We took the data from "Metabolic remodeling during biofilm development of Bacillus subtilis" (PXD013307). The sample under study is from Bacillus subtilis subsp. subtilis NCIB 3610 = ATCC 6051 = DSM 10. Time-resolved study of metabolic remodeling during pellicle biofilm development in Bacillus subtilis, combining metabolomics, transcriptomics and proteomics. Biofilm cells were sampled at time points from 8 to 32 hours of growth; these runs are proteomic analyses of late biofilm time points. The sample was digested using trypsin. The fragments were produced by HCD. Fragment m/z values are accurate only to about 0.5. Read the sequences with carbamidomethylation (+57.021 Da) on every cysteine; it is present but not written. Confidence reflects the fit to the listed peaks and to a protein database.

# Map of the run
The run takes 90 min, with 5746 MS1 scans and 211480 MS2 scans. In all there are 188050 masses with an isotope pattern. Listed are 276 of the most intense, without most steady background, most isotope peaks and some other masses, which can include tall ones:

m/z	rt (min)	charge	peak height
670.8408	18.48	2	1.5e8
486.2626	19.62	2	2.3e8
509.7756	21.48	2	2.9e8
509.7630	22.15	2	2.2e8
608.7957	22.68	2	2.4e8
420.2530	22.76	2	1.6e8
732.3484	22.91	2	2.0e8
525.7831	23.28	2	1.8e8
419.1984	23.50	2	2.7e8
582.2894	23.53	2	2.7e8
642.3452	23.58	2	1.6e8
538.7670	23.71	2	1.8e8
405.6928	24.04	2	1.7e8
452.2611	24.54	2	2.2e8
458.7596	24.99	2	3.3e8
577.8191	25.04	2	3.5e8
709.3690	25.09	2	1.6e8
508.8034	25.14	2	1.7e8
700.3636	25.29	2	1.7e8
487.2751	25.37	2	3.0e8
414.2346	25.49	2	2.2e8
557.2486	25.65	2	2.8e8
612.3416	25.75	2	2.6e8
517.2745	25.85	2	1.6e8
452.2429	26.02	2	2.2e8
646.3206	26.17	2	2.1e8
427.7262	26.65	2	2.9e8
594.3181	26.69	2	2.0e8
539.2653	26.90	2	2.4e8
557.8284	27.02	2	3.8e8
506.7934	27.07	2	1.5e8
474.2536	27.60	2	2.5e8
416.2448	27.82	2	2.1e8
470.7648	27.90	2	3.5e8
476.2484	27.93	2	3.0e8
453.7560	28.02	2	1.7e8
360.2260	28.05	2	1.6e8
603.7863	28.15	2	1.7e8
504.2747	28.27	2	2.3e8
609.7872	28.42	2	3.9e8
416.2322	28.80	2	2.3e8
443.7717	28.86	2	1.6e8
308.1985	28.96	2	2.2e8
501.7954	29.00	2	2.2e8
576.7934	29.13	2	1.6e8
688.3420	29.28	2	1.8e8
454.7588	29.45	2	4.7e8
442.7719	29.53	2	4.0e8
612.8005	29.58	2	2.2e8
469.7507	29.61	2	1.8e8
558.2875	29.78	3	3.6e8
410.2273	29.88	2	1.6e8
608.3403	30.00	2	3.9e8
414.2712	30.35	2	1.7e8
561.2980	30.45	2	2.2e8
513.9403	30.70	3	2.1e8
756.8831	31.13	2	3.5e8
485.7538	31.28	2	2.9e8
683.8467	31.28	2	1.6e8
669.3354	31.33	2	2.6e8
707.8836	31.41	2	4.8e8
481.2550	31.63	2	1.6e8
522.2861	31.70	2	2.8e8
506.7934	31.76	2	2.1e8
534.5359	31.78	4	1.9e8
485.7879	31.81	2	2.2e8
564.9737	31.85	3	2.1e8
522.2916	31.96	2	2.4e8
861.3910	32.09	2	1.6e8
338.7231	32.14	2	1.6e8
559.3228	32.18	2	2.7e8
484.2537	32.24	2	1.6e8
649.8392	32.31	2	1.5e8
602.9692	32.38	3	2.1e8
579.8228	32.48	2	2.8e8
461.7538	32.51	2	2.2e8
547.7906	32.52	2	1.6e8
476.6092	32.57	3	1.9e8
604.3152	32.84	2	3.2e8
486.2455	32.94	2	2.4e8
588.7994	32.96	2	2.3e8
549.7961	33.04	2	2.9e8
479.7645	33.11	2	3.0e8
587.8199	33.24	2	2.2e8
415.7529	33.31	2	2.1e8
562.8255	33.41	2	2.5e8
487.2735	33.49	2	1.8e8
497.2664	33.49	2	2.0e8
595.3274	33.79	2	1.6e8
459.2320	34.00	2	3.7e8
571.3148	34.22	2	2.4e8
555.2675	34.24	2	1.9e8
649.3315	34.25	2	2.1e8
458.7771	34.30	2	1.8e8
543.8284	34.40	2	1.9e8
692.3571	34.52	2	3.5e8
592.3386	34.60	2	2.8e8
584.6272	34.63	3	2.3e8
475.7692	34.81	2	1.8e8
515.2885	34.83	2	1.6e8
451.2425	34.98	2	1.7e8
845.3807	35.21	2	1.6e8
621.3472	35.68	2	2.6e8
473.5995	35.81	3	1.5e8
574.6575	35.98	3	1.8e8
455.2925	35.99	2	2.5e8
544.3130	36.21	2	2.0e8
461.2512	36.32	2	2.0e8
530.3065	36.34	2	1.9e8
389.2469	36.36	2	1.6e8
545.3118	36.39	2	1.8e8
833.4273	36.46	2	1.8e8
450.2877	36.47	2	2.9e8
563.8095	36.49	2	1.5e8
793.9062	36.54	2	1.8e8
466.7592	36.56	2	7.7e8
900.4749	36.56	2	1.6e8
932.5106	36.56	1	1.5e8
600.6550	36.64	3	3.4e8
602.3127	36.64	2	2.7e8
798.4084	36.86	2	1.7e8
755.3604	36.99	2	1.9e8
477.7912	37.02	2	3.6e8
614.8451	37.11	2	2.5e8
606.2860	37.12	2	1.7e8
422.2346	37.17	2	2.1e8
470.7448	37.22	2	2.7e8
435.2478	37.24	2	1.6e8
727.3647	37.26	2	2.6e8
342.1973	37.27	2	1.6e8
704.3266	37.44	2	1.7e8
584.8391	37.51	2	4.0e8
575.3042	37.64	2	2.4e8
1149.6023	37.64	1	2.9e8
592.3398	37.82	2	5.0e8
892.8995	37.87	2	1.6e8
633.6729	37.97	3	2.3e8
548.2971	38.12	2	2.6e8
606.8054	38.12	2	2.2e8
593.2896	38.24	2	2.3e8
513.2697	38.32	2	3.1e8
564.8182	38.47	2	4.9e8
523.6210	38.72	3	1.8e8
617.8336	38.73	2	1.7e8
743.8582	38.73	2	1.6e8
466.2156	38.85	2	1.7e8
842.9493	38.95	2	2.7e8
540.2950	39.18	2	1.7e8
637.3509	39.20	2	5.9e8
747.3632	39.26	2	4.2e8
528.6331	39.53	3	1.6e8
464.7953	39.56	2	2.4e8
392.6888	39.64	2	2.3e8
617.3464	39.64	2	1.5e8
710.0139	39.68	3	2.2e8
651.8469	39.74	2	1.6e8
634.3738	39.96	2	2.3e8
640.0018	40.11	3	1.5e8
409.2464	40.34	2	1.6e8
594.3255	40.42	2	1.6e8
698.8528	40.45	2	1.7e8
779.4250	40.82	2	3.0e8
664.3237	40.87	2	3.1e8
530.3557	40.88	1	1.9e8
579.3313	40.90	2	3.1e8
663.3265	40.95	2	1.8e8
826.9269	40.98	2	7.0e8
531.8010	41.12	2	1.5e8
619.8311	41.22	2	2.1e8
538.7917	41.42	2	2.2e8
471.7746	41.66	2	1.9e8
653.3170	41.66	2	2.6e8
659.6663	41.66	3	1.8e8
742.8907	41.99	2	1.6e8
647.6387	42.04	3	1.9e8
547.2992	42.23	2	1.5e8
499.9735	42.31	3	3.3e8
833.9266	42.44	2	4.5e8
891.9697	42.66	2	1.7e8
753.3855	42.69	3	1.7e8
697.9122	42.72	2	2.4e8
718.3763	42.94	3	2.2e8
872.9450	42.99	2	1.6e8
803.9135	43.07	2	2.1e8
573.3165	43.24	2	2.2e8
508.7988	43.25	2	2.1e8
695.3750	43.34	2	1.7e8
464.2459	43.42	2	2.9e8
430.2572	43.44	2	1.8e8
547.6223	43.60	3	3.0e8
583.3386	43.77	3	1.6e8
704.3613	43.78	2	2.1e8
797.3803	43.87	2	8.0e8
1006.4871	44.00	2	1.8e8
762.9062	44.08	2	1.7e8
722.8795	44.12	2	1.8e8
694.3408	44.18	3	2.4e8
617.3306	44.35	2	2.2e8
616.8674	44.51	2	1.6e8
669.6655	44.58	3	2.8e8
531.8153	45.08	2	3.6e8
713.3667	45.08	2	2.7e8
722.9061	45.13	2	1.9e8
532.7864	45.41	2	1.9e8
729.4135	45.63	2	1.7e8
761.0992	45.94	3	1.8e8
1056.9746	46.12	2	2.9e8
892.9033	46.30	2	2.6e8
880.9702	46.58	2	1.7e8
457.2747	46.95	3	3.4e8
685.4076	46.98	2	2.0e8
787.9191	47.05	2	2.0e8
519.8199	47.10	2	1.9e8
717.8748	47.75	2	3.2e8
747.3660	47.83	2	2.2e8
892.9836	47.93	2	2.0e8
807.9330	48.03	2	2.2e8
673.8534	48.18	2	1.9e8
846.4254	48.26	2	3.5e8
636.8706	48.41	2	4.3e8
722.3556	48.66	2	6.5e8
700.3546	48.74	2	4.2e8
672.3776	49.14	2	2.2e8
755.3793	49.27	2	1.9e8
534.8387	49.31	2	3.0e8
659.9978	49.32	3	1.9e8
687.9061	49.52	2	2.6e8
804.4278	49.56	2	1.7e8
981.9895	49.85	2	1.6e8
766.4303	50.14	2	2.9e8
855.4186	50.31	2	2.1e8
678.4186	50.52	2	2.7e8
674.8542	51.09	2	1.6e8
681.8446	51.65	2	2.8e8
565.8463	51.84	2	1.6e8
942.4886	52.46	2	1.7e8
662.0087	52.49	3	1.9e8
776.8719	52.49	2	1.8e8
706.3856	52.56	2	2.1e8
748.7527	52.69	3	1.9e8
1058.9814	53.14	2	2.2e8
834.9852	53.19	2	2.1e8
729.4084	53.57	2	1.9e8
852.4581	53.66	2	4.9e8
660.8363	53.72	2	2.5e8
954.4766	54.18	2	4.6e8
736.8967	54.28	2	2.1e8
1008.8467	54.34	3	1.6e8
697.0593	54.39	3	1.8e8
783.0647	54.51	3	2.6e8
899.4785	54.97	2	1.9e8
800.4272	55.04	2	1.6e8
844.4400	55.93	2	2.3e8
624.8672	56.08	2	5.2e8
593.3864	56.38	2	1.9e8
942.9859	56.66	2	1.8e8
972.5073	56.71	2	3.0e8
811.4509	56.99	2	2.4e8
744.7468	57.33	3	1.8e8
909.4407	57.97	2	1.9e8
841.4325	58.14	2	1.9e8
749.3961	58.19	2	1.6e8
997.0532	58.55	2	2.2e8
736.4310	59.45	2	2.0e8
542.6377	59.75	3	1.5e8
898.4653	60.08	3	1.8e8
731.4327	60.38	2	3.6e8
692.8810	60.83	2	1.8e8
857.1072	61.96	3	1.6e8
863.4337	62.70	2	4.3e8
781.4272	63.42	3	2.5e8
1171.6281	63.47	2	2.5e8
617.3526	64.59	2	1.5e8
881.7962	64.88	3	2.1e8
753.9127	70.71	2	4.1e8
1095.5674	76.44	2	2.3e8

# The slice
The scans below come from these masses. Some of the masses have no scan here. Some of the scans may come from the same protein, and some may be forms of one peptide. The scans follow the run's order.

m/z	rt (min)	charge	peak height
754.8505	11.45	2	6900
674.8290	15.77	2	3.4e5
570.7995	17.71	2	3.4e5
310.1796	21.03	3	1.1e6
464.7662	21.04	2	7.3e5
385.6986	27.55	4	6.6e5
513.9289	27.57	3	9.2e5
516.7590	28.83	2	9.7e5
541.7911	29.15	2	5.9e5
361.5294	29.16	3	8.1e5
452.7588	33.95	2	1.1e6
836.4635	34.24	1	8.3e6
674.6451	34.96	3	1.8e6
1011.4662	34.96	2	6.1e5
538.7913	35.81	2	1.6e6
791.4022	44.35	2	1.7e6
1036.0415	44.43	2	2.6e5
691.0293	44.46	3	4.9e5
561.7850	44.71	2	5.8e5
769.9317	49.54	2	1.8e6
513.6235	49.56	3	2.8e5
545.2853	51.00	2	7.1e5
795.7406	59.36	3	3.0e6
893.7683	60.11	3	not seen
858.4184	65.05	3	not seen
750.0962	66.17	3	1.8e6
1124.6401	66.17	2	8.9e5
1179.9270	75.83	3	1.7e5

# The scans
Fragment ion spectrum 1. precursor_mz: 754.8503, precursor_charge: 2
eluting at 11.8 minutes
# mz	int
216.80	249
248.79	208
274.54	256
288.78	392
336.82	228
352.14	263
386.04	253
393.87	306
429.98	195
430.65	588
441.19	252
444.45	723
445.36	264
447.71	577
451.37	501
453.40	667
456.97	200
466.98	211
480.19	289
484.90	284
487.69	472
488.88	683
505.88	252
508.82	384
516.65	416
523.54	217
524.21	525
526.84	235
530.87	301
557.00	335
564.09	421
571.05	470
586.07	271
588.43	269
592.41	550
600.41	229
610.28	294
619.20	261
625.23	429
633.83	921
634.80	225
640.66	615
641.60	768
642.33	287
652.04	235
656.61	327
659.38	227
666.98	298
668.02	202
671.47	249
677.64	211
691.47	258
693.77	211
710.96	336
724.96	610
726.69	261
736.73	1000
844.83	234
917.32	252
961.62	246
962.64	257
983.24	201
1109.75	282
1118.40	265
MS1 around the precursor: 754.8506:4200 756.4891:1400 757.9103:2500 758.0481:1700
Putative peptide: not identified

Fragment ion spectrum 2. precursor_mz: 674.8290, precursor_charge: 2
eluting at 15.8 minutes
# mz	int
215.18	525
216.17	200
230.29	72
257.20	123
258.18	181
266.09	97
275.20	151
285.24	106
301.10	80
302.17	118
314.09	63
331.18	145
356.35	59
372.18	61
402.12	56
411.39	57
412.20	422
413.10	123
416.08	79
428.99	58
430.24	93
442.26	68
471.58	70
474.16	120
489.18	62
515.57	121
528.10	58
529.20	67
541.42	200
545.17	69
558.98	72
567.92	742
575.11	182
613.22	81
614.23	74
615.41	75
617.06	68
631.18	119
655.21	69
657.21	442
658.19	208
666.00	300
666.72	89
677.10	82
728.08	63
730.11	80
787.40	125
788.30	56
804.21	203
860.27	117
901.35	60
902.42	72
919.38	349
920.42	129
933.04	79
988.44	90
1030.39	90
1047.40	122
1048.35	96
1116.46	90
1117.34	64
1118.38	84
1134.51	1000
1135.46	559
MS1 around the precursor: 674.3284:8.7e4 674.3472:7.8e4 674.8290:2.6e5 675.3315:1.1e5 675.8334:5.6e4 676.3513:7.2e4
Putative peptide: TISQDQTYHQK (prob. 99%)
From: Heptaprenyl diphosphate synthase component 1 (hepS, P31112)
Interpreted peaks: 215.18 b2; 257.20 y2-H2O; 258.18 y2-NH3; 275.20 y2; 302.17 b3; 402.12 a4; 412.20 y3; 430.24 b4; 528.10 b5-NH3; 545.17 b5; 567.92 y9(2+); 575.11 y4; 655.21 b6-H2O; 666.00 parent-H2O(2+); 787.40 y6-NH3; 788.30 y6-NH3+i; 804.21 y6; 901.35 y7-H2O; 902.42 y7-NH3; 919.38 y7; 1030.39 y8-NH3; 1047.40 y8; 1048.35 y8+i; 1116.46 y9-H2O; 1117.34 y9-H2O+i; 1134.51 y9; 1135.46 y9+i

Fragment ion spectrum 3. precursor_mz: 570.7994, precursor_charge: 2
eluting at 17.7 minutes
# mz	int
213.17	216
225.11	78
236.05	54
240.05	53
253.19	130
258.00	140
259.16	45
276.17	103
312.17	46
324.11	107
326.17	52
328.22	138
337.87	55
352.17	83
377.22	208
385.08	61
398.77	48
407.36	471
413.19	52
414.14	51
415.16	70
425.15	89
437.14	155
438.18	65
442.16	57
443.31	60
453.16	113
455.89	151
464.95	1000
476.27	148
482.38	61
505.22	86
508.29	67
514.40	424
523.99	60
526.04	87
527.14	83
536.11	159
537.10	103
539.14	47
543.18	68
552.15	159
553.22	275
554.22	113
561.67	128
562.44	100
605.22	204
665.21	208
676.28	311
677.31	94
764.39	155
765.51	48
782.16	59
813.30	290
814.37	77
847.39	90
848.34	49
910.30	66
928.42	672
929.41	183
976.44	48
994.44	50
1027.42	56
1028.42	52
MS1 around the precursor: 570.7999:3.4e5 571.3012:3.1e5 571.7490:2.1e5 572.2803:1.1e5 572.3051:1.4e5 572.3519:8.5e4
Putative peptide: IVDHAEVTEK (prob. 99%)
From: Ribosomal RNA small subunit methyltransferase A (rsmA, P37468)
Interpreted peaks: 213.17 b2; 276.17 y2; 328.22 b3; 377.22 y3; 407.36 y7(2+); 437.14 a4; 464.95 y8(2+) or b4; 476.27 y4; 508.29 a5; 514.40 y9(2+); 536.11 b5; 561.67 parent-H2O(2+); 605.22 y5; 665.21 b6; 676.28 y6; 677.31 y6+i; 764.39 b7; 765.51 b7+i; 813.30 y7; 814.37 y7+i; 847.39 b8-H2O; 848.34 b8-H2O+i; 910.30 y8-H2O; 928.42 y8; 929.41 y8+i; 976.44 b9-H2O; 994.44 b9; 1027.42 y9

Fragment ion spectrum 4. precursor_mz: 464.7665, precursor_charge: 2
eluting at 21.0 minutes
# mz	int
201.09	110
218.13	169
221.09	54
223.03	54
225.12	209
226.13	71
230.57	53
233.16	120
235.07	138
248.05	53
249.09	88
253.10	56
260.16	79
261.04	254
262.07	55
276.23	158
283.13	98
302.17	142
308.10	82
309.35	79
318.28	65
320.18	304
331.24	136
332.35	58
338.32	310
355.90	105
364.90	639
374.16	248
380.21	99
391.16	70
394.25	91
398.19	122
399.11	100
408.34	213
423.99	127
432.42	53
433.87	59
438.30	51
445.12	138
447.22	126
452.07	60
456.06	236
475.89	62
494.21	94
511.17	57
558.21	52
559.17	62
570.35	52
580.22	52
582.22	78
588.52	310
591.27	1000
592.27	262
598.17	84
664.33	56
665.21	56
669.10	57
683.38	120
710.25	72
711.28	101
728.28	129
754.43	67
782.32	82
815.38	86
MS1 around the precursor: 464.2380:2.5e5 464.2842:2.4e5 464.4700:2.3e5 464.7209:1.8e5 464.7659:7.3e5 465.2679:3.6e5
Putative peptide: LSHPYLAK (prob. 99%)
From: Heptaprenyl diphosphate synthase component 1 (hepS, P31112)
Interpreted peaks: 201.09 b2; 218.13 y2; 320.18 b3-H2O; 331.24 y3; 338.32 b3; 364.90 y6(2+); 408.34 y7(2+); 494.21 y4; 580.22 b5-H2O; 591.27 y5; 592.27 y5+i; 598.17 b5; 683.38 a6; 711.28 b6; 728.28 y6; 754.43 a7; 782.32 b7; 815.38 y7

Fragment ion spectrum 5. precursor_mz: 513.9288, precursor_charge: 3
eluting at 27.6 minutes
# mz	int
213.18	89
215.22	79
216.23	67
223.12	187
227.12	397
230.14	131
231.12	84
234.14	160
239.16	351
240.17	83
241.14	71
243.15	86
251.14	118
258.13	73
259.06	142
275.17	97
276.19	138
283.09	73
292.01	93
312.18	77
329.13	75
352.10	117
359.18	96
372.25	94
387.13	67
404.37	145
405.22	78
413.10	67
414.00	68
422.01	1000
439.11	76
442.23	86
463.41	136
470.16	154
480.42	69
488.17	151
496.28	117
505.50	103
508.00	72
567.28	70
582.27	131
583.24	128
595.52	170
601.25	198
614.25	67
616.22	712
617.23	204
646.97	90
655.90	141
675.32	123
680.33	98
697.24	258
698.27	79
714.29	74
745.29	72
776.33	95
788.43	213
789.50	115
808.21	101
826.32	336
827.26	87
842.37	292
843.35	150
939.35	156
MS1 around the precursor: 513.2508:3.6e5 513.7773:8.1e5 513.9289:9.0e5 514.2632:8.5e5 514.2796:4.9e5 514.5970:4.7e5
Putative peptide: TKEEILEDCFKK (prob. 99%)
From: Heptaprenyl diphosphate synthase component 1 (hepS, P31112)
Interpreted peaks: 230.14 b2; 258.13 y2-NH3; 275.17 y2; 359.18 b3; 422.01 b7(2+); 470.16 y7(2+) or b4-H2O; 488.17 b4; 508.00 parent-H2O(3+); 582.27 y4; 601.25 b5; 655.90 y10(2+); 697.24 y5; 698.27 y5+i; 714.29 b6; 826.32 y6; 827.26 y6+i; 939.35 y7

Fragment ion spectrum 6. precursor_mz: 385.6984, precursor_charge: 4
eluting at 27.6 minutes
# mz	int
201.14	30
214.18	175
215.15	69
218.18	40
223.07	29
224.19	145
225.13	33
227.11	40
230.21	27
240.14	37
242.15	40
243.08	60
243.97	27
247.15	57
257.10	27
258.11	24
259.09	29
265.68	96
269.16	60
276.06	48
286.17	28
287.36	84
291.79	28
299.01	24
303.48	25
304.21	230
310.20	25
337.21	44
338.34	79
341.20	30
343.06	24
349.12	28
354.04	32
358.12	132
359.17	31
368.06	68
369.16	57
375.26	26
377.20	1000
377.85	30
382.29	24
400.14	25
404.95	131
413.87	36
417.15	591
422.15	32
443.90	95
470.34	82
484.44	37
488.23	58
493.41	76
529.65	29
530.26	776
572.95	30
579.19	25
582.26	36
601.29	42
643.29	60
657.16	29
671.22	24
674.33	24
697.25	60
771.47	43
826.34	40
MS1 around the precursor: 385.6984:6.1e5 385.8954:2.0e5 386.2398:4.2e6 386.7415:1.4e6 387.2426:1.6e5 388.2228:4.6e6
The same neutral mass as scan 5, in a different charge state and at about the same time. Recurring here: scan 5's b2, b4, b5 and y6.
Putative peptide: TKEEILEDCFKK (prob. 90%)
From: Heptaprenyl diphosphate synthase component 1 (hepS, P31112)
Interpreted peaks: 230.21 b2; 358.12 b6(2+); 404.95 y6-H2O(2+); 470.34 y7(2+); 488.23 b4; 601.29 b5; 826.34 y6

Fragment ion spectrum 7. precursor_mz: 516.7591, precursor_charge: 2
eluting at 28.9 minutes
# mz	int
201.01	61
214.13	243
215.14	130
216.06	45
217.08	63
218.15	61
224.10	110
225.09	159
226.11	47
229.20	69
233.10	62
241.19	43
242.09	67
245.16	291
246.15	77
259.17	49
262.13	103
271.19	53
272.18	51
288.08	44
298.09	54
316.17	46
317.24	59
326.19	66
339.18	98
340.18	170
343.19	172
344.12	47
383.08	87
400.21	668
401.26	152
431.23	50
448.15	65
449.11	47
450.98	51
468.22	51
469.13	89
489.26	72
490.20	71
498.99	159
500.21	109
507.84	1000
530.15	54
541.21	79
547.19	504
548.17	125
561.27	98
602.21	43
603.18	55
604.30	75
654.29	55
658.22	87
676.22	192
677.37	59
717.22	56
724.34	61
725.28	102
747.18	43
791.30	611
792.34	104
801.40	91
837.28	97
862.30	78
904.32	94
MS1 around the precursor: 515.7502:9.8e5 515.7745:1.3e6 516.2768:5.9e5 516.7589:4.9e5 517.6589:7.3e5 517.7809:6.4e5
Putative peptide: QLDEFGPAR (prob. 99%)
From: Uncharacterized HTH-type transcriptional regulator YxaD (yxaD, P42103)
Interpreted peaks: 214.13 a2; 224.10 b2-H2O; 225.09 b2-NH3; 242.09 b2; 326.19 y3-NH3; 339.18 b3-H2O; 340.18 b3-NH3; 343.19 y3; 383.08 y4-NH3; 400.21 y4; 401.26 y4+i; 468.22 b4-H2O; 469.13 b4-NH3; 507.84 parent-H2O(2+); 530.15 y5-NH3; 547.19 y5; 548.17 y5+i; 658.22 y6-H2O; 676.22 y6; 677.37 y6+i; 791.30 y7; 792.34 y7+i; 904.32 y8

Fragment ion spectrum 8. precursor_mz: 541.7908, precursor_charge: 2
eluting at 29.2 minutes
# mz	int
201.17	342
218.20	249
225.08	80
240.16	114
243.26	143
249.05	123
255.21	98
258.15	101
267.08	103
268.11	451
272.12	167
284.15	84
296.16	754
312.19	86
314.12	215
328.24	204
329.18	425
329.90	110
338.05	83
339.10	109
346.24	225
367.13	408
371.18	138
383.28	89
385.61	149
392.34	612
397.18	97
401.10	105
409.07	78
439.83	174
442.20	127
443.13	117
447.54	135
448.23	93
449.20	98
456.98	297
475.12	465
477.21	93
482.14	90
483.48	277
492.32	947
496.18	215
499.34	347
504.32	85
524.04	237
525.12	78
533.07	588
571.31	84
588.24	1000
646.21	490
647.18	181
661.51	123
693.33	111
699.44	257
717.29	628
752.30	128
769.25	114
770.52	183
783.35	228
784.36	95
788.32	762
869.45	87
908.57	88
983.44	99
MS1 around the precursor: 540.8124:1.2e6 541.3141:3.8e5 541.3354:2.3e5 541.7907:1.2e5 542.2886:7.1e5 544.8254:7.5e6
Putative peptide: VAEHFNLPR (prob. 99%)
From: Heptaprenyl diphosphate synthase component 1 (hepS, P31112)
Interpreted peaks: 272.12 y2 or a3; 367.13 y3-H2O; 392.34 y6(2+); 409.07 a4; 456.98 y7(2+); 492.32 y8(2+); 499.34 y4; 533.07 parent-H2O(2+); 646.21 y5; 647.18 y5+i; 783.35 y6; 784.36 y6+i; 908.57 b8; 983.44 y8

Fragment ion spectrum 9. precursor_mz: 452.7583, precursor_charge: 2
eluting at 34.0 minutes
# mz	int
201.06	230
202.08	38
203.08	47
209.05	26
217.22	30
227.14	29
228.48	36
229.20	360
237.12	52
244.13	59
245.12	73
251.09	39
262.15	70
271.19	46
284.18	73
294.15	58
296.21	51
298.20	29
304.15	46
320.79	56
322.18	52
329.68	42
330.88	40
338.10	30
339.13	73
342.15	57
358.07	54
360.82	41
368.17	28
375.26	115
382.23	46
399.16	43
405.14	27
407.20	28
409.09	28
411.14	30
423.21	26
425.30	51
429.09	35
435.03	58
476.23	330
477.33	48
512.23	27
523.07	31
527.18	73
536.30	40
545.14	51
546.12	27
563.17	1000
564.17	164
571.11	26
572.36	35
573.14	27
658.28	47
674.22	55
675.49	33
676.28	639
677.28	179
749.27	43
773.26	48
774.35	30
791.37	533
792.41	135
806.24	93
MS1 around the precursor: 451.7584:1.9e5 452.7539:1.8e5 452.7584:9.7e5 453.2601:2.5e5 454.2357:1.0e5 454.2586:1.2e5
Putative peptide: LDISTLSR (prob. 99%)
From: Uncharacterized HTH-type transcriptional regulator YxaD (yxaD, P42103)
Interpreted peaks: 201.06 a2; 229.20 b2; 244.13 y2-H2O; 245.12 y2-NH3; 262.15 y2; 342.15 b3; 375.26 y3; 411.14 b4-H2O; 429.09 b4; 476.23 y4; 477.33 y4+i; 512.23 b5-H2O; 563.17 y5; 564.17 y5+i; 676.28 y6; 677.28 y6+i; 791.37 y7; 792.41 y7+i

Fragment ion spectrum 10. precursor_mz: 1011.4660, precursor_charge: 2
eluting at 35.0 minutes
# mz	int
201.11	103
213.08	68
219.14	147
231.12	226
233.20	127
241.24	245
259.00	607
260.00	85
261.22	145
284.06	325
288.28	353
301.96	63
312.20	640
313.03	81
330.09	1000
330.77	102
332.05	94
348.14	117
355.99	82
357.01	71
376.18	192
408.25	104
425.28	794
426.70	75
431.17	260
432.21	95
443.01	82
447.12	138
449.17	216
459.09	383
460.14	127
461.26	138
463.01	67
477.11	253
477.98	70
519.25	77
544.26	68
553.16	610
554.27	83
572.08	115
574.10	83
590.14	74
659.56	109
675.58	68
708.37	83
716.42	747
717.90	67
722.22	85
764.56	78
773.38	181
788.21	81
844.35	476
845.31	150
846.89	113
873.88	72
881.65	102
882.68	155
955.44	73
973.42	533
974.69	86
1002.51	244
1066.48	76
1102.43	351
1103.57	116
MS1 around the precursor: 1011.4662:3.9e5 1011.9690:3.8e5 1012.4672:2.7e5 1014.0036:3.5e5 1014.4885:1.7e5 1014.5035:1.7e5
Putative peptide: EEAFLDTNEEQYQHLR (prob. 99%)
From: Uncharacterized protein YunG (yunG, O32136)
Interpreted peaks: 231.12 a2; 259.00 b2; 288.28 y2; 301.96 a3; 330.09 b3; 408.25 y3-NH3; 425.28 y3; 449.17 a4; 459.09 b4-H2O; 460.14 b4-H2O+i; 477.11 b4; 477.98 b4+i; 553.16 y4; 554.27 y4+i; 590.14 b5; 716.42 y5; 773.38 y12(2+); 788.21 b7-H2O; 844.35 y6; 845.31 y6+i; 846.89 y13(2+); 955.44 y7-H2O; 973.42 y7; 1002.51 parent-H2O(2+); 1102.43 y8; 1103.57 y8+i

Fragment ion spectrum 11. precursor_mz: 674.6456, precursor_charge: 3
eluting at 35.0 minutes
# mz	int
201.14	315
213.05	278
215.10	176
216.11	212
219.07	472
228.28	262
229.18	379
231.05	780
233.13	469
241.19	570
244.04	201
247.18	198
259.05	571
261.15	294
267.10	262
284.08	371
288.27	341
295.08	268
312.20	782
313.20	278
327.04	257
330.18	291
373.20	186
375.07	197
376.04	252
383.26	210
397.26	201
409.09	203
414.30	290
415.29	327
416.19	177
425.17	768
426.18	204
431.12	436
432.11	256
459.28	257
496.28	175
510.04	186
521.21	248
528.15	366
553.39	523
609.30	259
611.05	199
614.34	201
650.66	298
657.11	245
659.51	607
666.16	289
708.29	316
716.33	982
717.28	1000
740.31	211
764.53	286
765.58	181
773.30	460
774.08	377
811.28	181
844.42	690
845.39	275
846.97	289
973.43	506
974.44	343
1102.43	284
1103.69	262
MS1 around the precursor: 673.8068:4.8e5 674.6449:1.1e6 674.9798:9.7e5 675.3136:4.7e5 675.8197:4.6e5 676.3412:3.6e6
The same neutral mass as scan 10, in a different charge state and at about the same time. Recurring here: scan 10's y3, y4, y5, y6, y7, y8, y12(2+) and y13(2+).
Putative peptide: EEAFLDTNEEQYQHLR (prob. 99%)
From: Uncharacterized protein YunG (yunG, O32136)
Interpreted peaks: 231.05 a2; 259.05 b2; 288.27 y2; 330.18 b3; 425.17 y3; 426.18 y3+i; 553.39 y4; 659.51 y10(2+); 716.33 y5; 717.28 y11(2+); 773.30 y12(2+); 844.42 y6; 845.39 y6+i; 846.97 y13(2+); 973.43 y7; 974.44 y7+i; 1102.43 y8

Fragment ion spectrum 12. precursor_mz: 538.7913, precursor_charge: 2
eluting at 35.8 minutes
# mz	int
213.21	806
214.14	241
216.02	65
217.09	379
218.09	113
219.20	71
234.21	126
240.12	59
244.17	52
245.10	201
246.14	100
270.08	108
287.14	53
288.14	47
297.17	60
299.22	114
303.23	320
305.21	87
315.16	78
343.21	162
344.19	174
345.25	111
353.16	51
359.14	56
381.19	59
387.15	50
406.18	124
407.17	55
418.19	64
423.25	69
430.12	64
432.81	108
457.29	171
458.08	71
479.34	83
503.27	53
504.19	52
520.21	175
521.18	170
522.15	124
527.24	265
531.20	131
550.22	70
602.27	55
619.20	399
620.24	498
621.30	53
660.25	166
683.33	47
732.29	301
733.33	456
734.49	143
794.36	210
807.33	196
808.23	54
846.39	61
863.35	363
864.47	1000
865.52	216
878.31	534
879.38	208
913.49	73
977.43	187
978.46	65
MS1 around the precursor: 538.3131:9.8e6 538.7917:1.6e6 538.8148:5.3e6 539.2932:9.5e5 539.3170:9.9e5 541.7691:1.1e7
Putative peptide: VVAFEIDQR (prob. 90%)
From: Ribosomal RNA small subunit methyltransferase A (rsmA, P37468)
Interpreted peaks: 270.08 b3; 303.23 y2; 418.19 y3; 531.20 y4; 660.25 y5; 807.33 y6; 808.23 y6+i; 878.31 y7; 879.38 y7+i; 977.43 y8; 978.46 y8+i

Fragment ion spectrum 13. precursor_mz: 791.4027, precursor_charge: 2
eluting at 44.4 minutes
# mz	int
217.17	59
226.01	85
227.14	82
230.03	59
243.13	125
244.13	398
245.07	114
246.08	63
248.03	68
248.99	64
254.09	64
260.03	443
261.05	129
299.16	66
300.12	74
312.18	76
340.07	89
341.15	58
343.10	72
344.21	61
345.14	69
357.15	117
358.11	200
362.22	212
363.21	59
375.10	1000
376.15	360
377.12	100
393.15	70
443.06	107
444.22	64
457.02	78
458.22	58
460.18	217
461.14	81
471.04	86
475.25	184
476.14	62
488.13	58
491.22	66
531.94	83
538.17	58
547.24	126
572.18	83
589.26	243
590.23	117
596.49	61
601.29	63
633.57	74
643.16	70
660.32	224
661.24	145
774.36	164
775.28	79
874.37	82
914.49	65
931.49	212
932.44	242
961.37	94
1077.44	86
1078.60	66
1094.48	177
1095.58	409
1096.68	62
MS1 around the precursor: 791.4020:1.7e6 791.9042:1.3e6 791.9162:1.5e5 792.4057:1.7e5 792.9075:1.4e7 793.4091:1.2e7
Putative peptide: MQDIYGTLANLNTK (prob. 99%)
From: Heptaprenyl diphosphate synthase component 1 (hepS, P31112)
Interpreted peaks: 230.03 y2-H2O; 243.13 b2-NH3; 248.03 y2; 260.03 b2; 345.14 y3-NH3; 357.15 b3-H2O; 358.11 b3-NH3; 362.22 y3; 363.21 y3+i; 375.10 b3; 376.15 b3+i; 460.18 a4; 471.04 b4-NH3; 475.25 y4; 476.14 y4+i; 488.13 b4; 572.18 y5-NH3; 589.26 y5; 590.23 y5+i; 660.32 y6; 874.37 y8; 914.49 y9-NH3; 931.49 y9; 1094.48 y10

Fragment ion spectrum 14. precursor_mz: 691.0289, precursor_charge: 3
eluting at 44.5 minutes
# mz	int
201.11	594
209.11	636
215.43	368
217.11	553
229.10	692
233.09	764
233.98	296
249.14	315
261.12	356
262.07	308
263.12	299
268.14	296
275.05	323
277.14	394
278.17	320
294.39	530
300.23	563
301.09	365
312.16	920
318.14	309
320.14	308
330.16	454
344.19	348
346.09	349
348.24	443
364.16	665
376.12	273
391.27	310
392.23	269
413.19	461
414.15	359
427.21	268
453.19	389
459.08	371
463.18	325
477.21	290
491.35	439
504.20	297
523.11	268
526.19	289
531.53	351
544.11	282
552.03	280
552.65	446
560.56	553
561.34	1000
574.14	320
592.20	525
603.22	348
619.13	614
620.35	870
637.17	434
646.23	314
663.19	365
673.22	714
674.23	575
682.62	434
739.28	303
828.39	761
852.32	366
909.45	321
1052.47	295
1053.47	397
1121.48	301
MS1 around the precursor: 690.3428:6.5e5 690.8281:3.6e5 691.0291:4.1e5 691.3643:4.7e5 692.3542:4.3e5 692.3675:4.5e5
Putative peptide: DTLSPYENVTVIHQDVLK (prob. 90%)
From: Ribosomal RNA small subunit methyltransferase A (rsmA, P37468)
Interpreted peaks: 217.11 b2; 330.16 b3; 427.21 y7(2+); 552.03 b10-H2O(2+); 739.28 y6; 828.39 y14(2+); 852.32 y7; 1052.47 y9

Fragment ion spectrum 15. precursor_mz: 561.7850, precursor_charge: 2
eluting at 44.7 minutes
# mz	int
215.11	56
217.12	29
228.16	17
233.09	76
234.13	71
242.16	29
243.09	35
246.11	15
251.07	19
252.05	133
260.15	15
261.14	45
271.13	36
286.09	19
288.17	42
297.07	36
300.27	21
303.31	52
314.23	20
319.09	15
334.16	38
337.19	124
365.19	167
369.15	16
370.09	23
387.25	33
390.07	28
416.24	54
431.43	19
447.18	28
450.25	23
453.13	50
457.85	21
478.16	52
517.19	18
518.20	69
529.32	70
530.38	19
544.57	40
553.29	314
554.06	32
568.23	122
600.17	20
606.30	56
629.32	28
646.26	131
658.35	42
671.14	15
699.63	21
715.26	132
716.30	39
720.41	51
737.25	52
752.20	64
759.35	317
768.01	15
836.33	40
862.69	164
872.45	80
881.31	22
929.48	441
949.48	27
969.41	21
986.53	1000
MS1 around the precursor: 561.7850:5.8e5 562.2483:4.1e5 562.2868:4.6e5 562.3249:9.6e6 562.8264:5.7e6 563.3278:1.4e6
Putative peptide: EMFGELLQR (prob. 99%)
From: Uncharacterized HTH-type transcriptional regulator YxaD (yxaD, P42103)
Interpreted peaks: 233.09 a2; 243.09 b2-H2O; 261.14 b2; 303.31 y2; 390.07 b3-H2O; 416.24 y3; 447.18 b4-H2O; 529.32 y4; 530.38 y4+i; 658.35 y5; 715.26 y6; 716.30 y6+i; 862.69 y7

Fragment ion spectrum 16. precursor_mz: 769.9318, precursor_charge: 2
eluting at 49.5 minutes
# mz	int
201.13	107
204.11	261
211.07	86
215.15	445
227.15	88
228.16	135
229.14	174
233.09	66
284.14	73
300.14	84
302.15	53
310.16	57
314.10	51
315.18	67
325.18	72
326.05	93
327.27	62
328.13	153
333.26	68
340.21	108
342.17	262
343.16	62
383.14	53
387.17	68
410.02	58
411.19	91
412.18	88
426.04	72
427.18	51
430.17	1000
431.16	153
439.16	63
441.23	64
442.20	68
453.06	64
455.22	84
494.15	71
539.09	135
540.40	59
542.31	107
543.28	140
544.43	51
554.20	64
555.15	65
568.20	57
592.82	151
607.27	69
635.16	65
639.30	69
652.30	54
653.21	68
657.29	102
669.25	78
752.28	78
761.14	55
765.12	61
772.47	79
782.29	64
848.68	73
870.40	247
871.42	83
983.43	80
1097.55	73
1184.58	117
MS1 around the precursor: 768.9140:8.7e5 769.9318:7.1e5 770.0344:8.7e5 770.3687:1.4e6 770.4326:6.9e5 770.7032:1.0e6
Putative peptide: TLLNNLVNNLPEGK (prob. 99%)
From: Ribosomal RNA small subunit methyltransferase A (rsmA, P37468)
Interpreted peaks: 204.11 y2; 215.15 b2; 300.14 a3; 310.16 b3-H2O; 315.18 y3-H2O; 328.13 b3; 333.26 y3; 430.17 y4; 431.16 y4+i; 442.20 b4; 539.09 b5-NH3; 543.28 y5; 544.43 y5+i; 639.30 y6-H2O; 652.30 b6-NH3; 657.29 y6; 669.25 b6; 870.40 y8; 871.42 y8+i; 983.43 y9; 1097.55 y10

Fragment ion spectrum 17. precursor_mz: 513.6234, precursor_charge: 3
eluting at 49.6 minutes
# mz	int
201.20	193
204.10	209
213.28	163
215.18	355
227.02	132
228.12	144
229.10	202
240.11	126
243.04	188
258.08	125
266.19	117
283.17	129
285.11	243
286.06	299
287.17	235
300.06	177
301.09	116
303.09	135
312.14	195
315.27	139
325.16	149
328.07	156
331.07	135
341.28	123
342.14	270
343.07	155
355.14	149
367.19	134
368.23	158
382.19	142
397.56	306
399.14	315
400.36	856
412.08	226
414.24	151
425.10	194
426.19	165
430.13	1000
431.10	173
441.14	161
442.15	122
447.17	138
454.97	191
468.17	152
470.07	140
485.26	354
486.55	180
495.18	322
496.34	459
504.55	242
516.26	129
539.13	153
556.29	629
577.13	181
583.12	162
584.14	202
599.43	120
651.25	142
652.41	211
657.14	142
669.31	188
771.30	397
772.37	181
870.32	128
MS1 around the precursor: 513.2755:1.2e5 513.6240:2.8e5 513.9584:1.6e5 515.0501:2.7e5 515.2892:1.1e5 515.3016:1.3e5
Same neutral mass as scan 16, at another charge and at about the same time. The peaks in common include scan 16's b2, b3, b6, y2, y4, y6 and y8.
Putative peptide: TLLNNLVNNLPEGK (prob. 99%)
From: Ribosomal RNA small subunit methyltransferase A (rsmA, P37468)
Interpreted peaks: 204.10 y2; 215.18 b2; 328.07 b3; 430.13 y4; 431.10 y4+i; 556.29 b5; 657.14 y6; 669.31 b6; 771.30 y7; 772.37 y7+i; 870.32 y8

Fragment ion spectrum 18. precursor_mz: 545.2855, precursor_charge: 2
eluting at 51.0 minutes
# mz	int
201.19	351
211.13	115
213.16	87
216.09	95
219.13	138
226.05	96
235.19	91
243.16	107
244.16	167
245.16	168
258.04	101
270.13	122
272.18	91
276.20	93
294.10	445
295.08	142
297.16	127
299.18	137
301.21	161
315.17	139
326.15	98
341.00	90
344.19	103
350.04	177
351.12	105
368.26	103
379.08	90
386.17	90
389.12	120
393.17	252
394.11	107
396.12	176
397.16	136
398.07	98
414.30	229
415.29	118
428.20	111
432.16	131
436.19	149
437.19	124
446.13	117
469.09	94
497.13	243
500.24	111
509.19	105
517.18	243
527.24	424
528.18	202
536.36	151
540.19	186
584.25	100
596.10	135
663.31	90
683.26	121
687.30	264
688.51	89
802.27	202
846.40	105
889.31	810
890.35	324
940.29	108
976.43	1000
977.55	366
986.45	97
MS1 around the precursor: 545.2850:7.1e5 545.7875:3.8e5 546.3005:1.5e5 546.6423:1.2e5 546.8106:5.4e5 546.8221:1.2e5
Putative peptide: LSSDFFVFK (prob. 99%)
From: Heptaprenyl diphosphate synthase component 1 (hepS, P31112)
Interpreted peaks: 201.19 b2; 270.13 b3-H2O; 294.10 y2; 344.19 y5(2+); 393.17 y3; 536.36 parent-H2O(2+); 540.19 y4; 687.30 y5; 802.27 y6; 889.31 y7; 890.35 y7+i; 976.43 y8; 977.55 y8+i

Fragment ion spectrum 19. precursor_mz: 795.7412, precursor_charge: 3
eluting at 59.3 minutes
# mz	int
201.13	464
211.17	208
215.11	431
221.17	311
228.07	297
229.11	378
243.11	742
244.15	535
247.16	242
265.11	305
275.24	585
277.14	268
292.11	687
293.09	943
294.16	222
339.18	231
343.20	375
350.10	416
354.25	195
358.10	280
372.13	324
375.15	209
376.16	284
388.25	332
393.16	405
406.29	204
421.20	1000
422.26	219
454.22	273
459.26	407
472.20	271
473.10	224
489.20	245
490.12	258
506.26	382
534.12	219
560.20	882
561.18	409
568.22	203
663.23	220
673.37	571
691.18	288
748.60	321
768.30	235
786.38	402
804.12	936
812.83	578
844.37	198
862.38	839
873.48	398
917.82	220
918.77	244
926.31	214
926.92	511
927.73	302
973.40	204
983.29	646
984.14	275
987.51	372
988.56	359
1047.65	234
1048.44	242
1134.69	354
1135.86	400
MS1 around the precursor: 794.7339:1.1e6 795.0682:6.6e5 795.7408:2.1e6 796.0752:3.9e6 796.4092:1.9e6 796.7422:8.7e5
Putative peptide: NEKYQVPEFDSSTIKNISSAK (prob. 50%)
From: Levansucrase (sacB, P05655), if the peptide is right
Interpreted peaks: 354.25 b3-H2O; 812.83 y15(2+); 862.38 y16(2+); 926.31 y17(2+); 1135.86 y11 or b9

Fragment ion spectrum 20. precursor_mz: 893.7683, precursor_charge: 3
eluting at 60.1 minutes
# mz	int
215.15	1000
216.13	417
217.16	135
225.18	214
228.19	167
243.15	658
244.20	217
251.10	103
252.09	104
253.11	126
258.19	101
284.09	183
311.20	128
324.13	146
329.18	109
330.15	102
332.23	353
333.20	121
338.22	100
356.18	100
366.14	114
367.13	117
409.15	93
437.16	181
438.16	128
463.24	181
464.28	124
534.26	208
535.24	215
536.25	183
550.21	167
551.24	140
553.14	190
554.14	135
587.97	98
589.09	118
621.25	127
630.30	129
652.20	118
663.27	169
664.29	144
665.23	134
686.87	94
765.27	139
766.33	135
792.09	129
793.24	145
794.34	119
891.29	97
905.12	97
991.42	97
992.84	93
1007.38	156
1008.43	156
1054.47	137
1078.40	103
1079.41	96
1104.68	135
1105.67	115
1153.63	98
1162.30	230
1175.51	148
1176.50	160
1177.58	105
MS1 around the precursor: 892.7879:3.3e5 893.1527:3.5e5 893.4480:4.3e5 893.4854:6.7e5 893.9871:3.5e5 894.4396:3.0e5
Putative peptide: not identified

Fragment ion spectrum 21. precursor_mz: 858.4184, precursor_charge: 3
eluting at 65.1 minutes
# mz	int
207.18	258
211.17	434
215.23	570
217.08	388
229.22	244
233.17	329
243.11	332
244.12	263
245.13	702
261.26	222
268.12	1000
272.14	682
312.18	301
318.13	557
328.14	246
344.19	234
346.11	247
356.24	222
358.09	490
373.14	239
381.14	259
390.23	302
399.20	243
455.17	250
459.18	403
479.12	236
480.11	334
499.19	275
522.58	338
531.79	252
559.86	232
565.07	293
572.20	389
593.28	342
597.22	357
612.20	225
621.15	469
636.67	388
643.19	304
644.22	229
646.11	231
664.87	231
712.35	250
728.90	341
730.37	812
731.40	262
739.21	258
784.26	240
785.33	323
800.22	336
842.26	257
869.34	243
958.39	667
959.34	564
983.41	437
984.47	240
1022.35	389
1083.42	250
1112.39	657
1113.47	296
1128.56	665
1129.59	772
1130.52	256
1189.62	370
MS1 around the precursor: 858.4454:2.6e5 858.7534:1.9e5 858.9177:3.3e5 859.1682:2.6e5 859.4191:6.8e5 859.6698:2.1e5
Putative peptide: SFKDENDFFESVGIVESALFHR (prob. 99%)
From: Heptaprenyl diphosphate synthase component 1 (hepS, P31112)
Interpreted peaks: 217.08 b2-H2O; 312.18 y2; 346.11 b3-NH3; 459.18 y3; 572.20 y4; 643.19 y5; 664.87 b11-H2O(2+); 712.35 y6-H2O; 730.37 y6; 731.40 y6+i; 869.34 y15(2+); 958.39 y8; 983.41 b8; 984.47 b8+i; 1112.39 b9-H2O; 1113.47 b9-H2O+i; 1128.56 y10

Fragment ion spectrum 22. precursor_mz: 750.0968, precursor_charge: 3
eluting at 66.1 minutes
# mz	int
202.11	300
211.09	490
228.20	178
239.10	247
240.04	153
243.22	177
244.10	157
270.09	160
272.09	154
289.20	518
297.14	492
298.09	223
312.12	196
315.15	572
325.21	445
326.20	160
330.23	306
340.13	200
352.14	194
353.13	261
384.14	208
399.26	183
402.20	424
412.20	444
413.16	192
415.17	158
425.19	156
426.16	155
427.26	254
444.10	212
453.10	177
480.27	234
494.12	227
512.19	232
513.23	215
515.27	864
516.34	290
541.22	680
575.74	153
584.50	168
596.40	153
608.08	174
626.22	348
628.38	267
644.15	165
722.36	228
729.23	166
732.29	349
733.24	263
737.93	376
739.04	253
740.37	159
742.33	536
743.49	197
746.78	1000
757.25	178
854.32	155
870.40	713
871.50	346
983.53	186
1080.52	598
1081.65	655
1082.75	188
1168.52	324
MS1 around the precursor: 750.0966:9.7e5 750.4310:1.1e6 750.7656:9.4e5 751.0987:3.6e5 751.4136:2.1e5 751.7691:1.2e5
Putative peptide: NSIESLLPLNSPIQNILINR (prob. 99%)
From: Heptaprenyl diphosphate synthase component 1 (hepS, P31112)
Interpreted peaks: 202.11 b2; 272.09 y2-NH3; 289.20 y2; 297.14 b3-H2O; 315.15 b3; 384.14 y3-H2O; 402.20 y3; 444.10 b4; 515.27 y4; 516.34 y4+i; 541.22 b10(2+); 584.50 y10(2+); 626.22 b6-H2O; 628.38 y5; 644.15 b6; 740.37 b7-NH3; 742.33 y6; 743.49 y6+i; 746.78 y13(2+); 757.25 b7; 854.32 b8; 870.40 y7; 871.50 y7+i; 983.53 y8; 1080.52 y9; 1081.65 b10; 1082.75 b10+i; 1168.52 b11

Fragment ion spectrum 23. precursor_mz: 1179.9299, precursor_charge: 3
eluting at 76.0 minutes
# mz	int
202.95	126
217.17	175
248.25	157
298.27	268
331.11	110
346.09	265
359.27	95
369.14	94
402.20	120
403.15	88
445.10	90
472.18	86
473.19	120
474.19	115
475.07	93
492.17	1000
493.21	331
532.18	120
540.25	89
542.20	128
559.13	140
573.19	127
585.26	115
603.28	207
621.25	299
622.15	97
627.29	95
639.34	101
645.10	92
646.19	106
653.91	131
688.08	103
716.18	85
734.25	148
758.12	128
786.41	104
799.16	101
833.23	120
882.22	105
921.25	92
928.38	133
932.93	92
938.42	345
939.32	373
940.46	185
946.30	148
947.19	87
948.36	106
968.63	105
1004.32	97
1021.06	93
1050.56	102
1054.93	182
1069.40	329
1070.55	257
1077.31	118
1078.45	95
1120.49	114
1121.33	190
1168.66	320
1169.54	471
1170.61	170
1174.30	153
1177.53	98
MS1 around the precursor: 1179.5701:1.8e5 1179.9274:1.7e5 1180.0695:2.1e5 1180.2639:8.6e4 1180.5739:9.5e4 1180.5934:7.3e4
Putative peptide: not identified

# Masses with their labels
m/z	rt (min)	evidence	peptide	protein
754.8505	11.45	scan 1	not assigned	-
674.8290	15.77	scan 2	TISQDQTYHQK	hepS
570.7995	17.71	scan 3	IVDHAEVTEK	rsmA
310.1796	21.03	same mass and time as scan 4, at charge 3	LSHPYLAK	hepS
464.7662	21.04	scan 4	LSHPYLAK	hepS
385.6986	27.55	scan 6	TKEEILEDCFKK	hepS
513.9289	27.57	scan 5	TKEEILEDCFKK	hepS
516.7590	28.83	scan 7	QLDEFGPAR	yxaD
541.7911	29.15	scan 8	VAEHFNLPR	hepS
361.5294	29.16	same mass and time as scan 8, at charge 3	VAEHFNLPR	hepS
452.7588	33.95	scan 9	LDISTLSR	yxaD
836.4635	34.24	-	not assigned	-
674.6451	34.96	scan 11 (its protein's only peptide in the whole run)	EEAFLDTNEEQYQHLR	yunG (rests on one peptide)
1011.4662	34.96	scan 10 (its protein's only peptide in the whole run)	EEAFLDTNEEQYQHLR	yunG (rests on one peptide)
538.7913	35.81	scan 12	VVAFEIDQR	rsmA
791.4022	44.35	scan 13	MQDIYGTLANLNTK	hepS
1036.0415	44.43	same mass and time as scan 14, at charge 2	DTLSPYENVTVIHQDVLK	rsmA
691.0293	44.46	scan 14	DTLSPYENVTVIHQDVLK	rsmA
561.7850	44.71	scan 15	EMFGELLQR	yxaD
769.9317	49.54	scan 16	TLLNNLVNNLPEGK	rsmA
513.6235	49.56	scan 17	TLLNNLVNNLPEGK	rsmA
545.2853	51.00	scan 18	LSSDFFVFK	hepS
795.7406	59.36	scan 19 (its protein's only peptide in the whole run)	NEKYQVPEFDSSTIKNISSAK (uncertain)	sacB, if the peptide is right (rests on one peptide)
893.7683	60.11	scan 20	not assigned	-
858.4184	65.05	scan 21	SFKDENDFFESVGIVESALFHR	hepS
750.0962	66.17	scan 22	NSIESLLPLNSPIQNILINR	hepS
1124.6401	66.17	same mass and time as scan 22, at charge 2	NSIESLLPLNSPIQNILINR	hepS
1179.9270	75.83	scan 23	not assigned	-

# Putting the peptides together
- Scans 2, 4, 5, 6, 8, 13, 18, 21 and 22: 8 peptides of Heptaprenyl diphosphate synthase component 1 (hepS, P31112). These scans cover residues 1-14, 19-26, 137-167, 171-179, 201-212, 215-234 and 237-247 of its 251 residues.
- Scans 3, 12, 14, 16 and 17: 4 peptides of Ribosomal RNA small subunit methyltransferase A (rsmA, P37468). These scans cover residues 40-49, 73-81, 88-105 and 238-251 of its 292 residues.
- Scans 7, 9 and 15: 3 peptides of Uncharacterized HTH-type transcriptional regulator YxaD (yxaD, P42103). These scans cover residues 44-52, 62-69 and 128-136 of its 143 residues.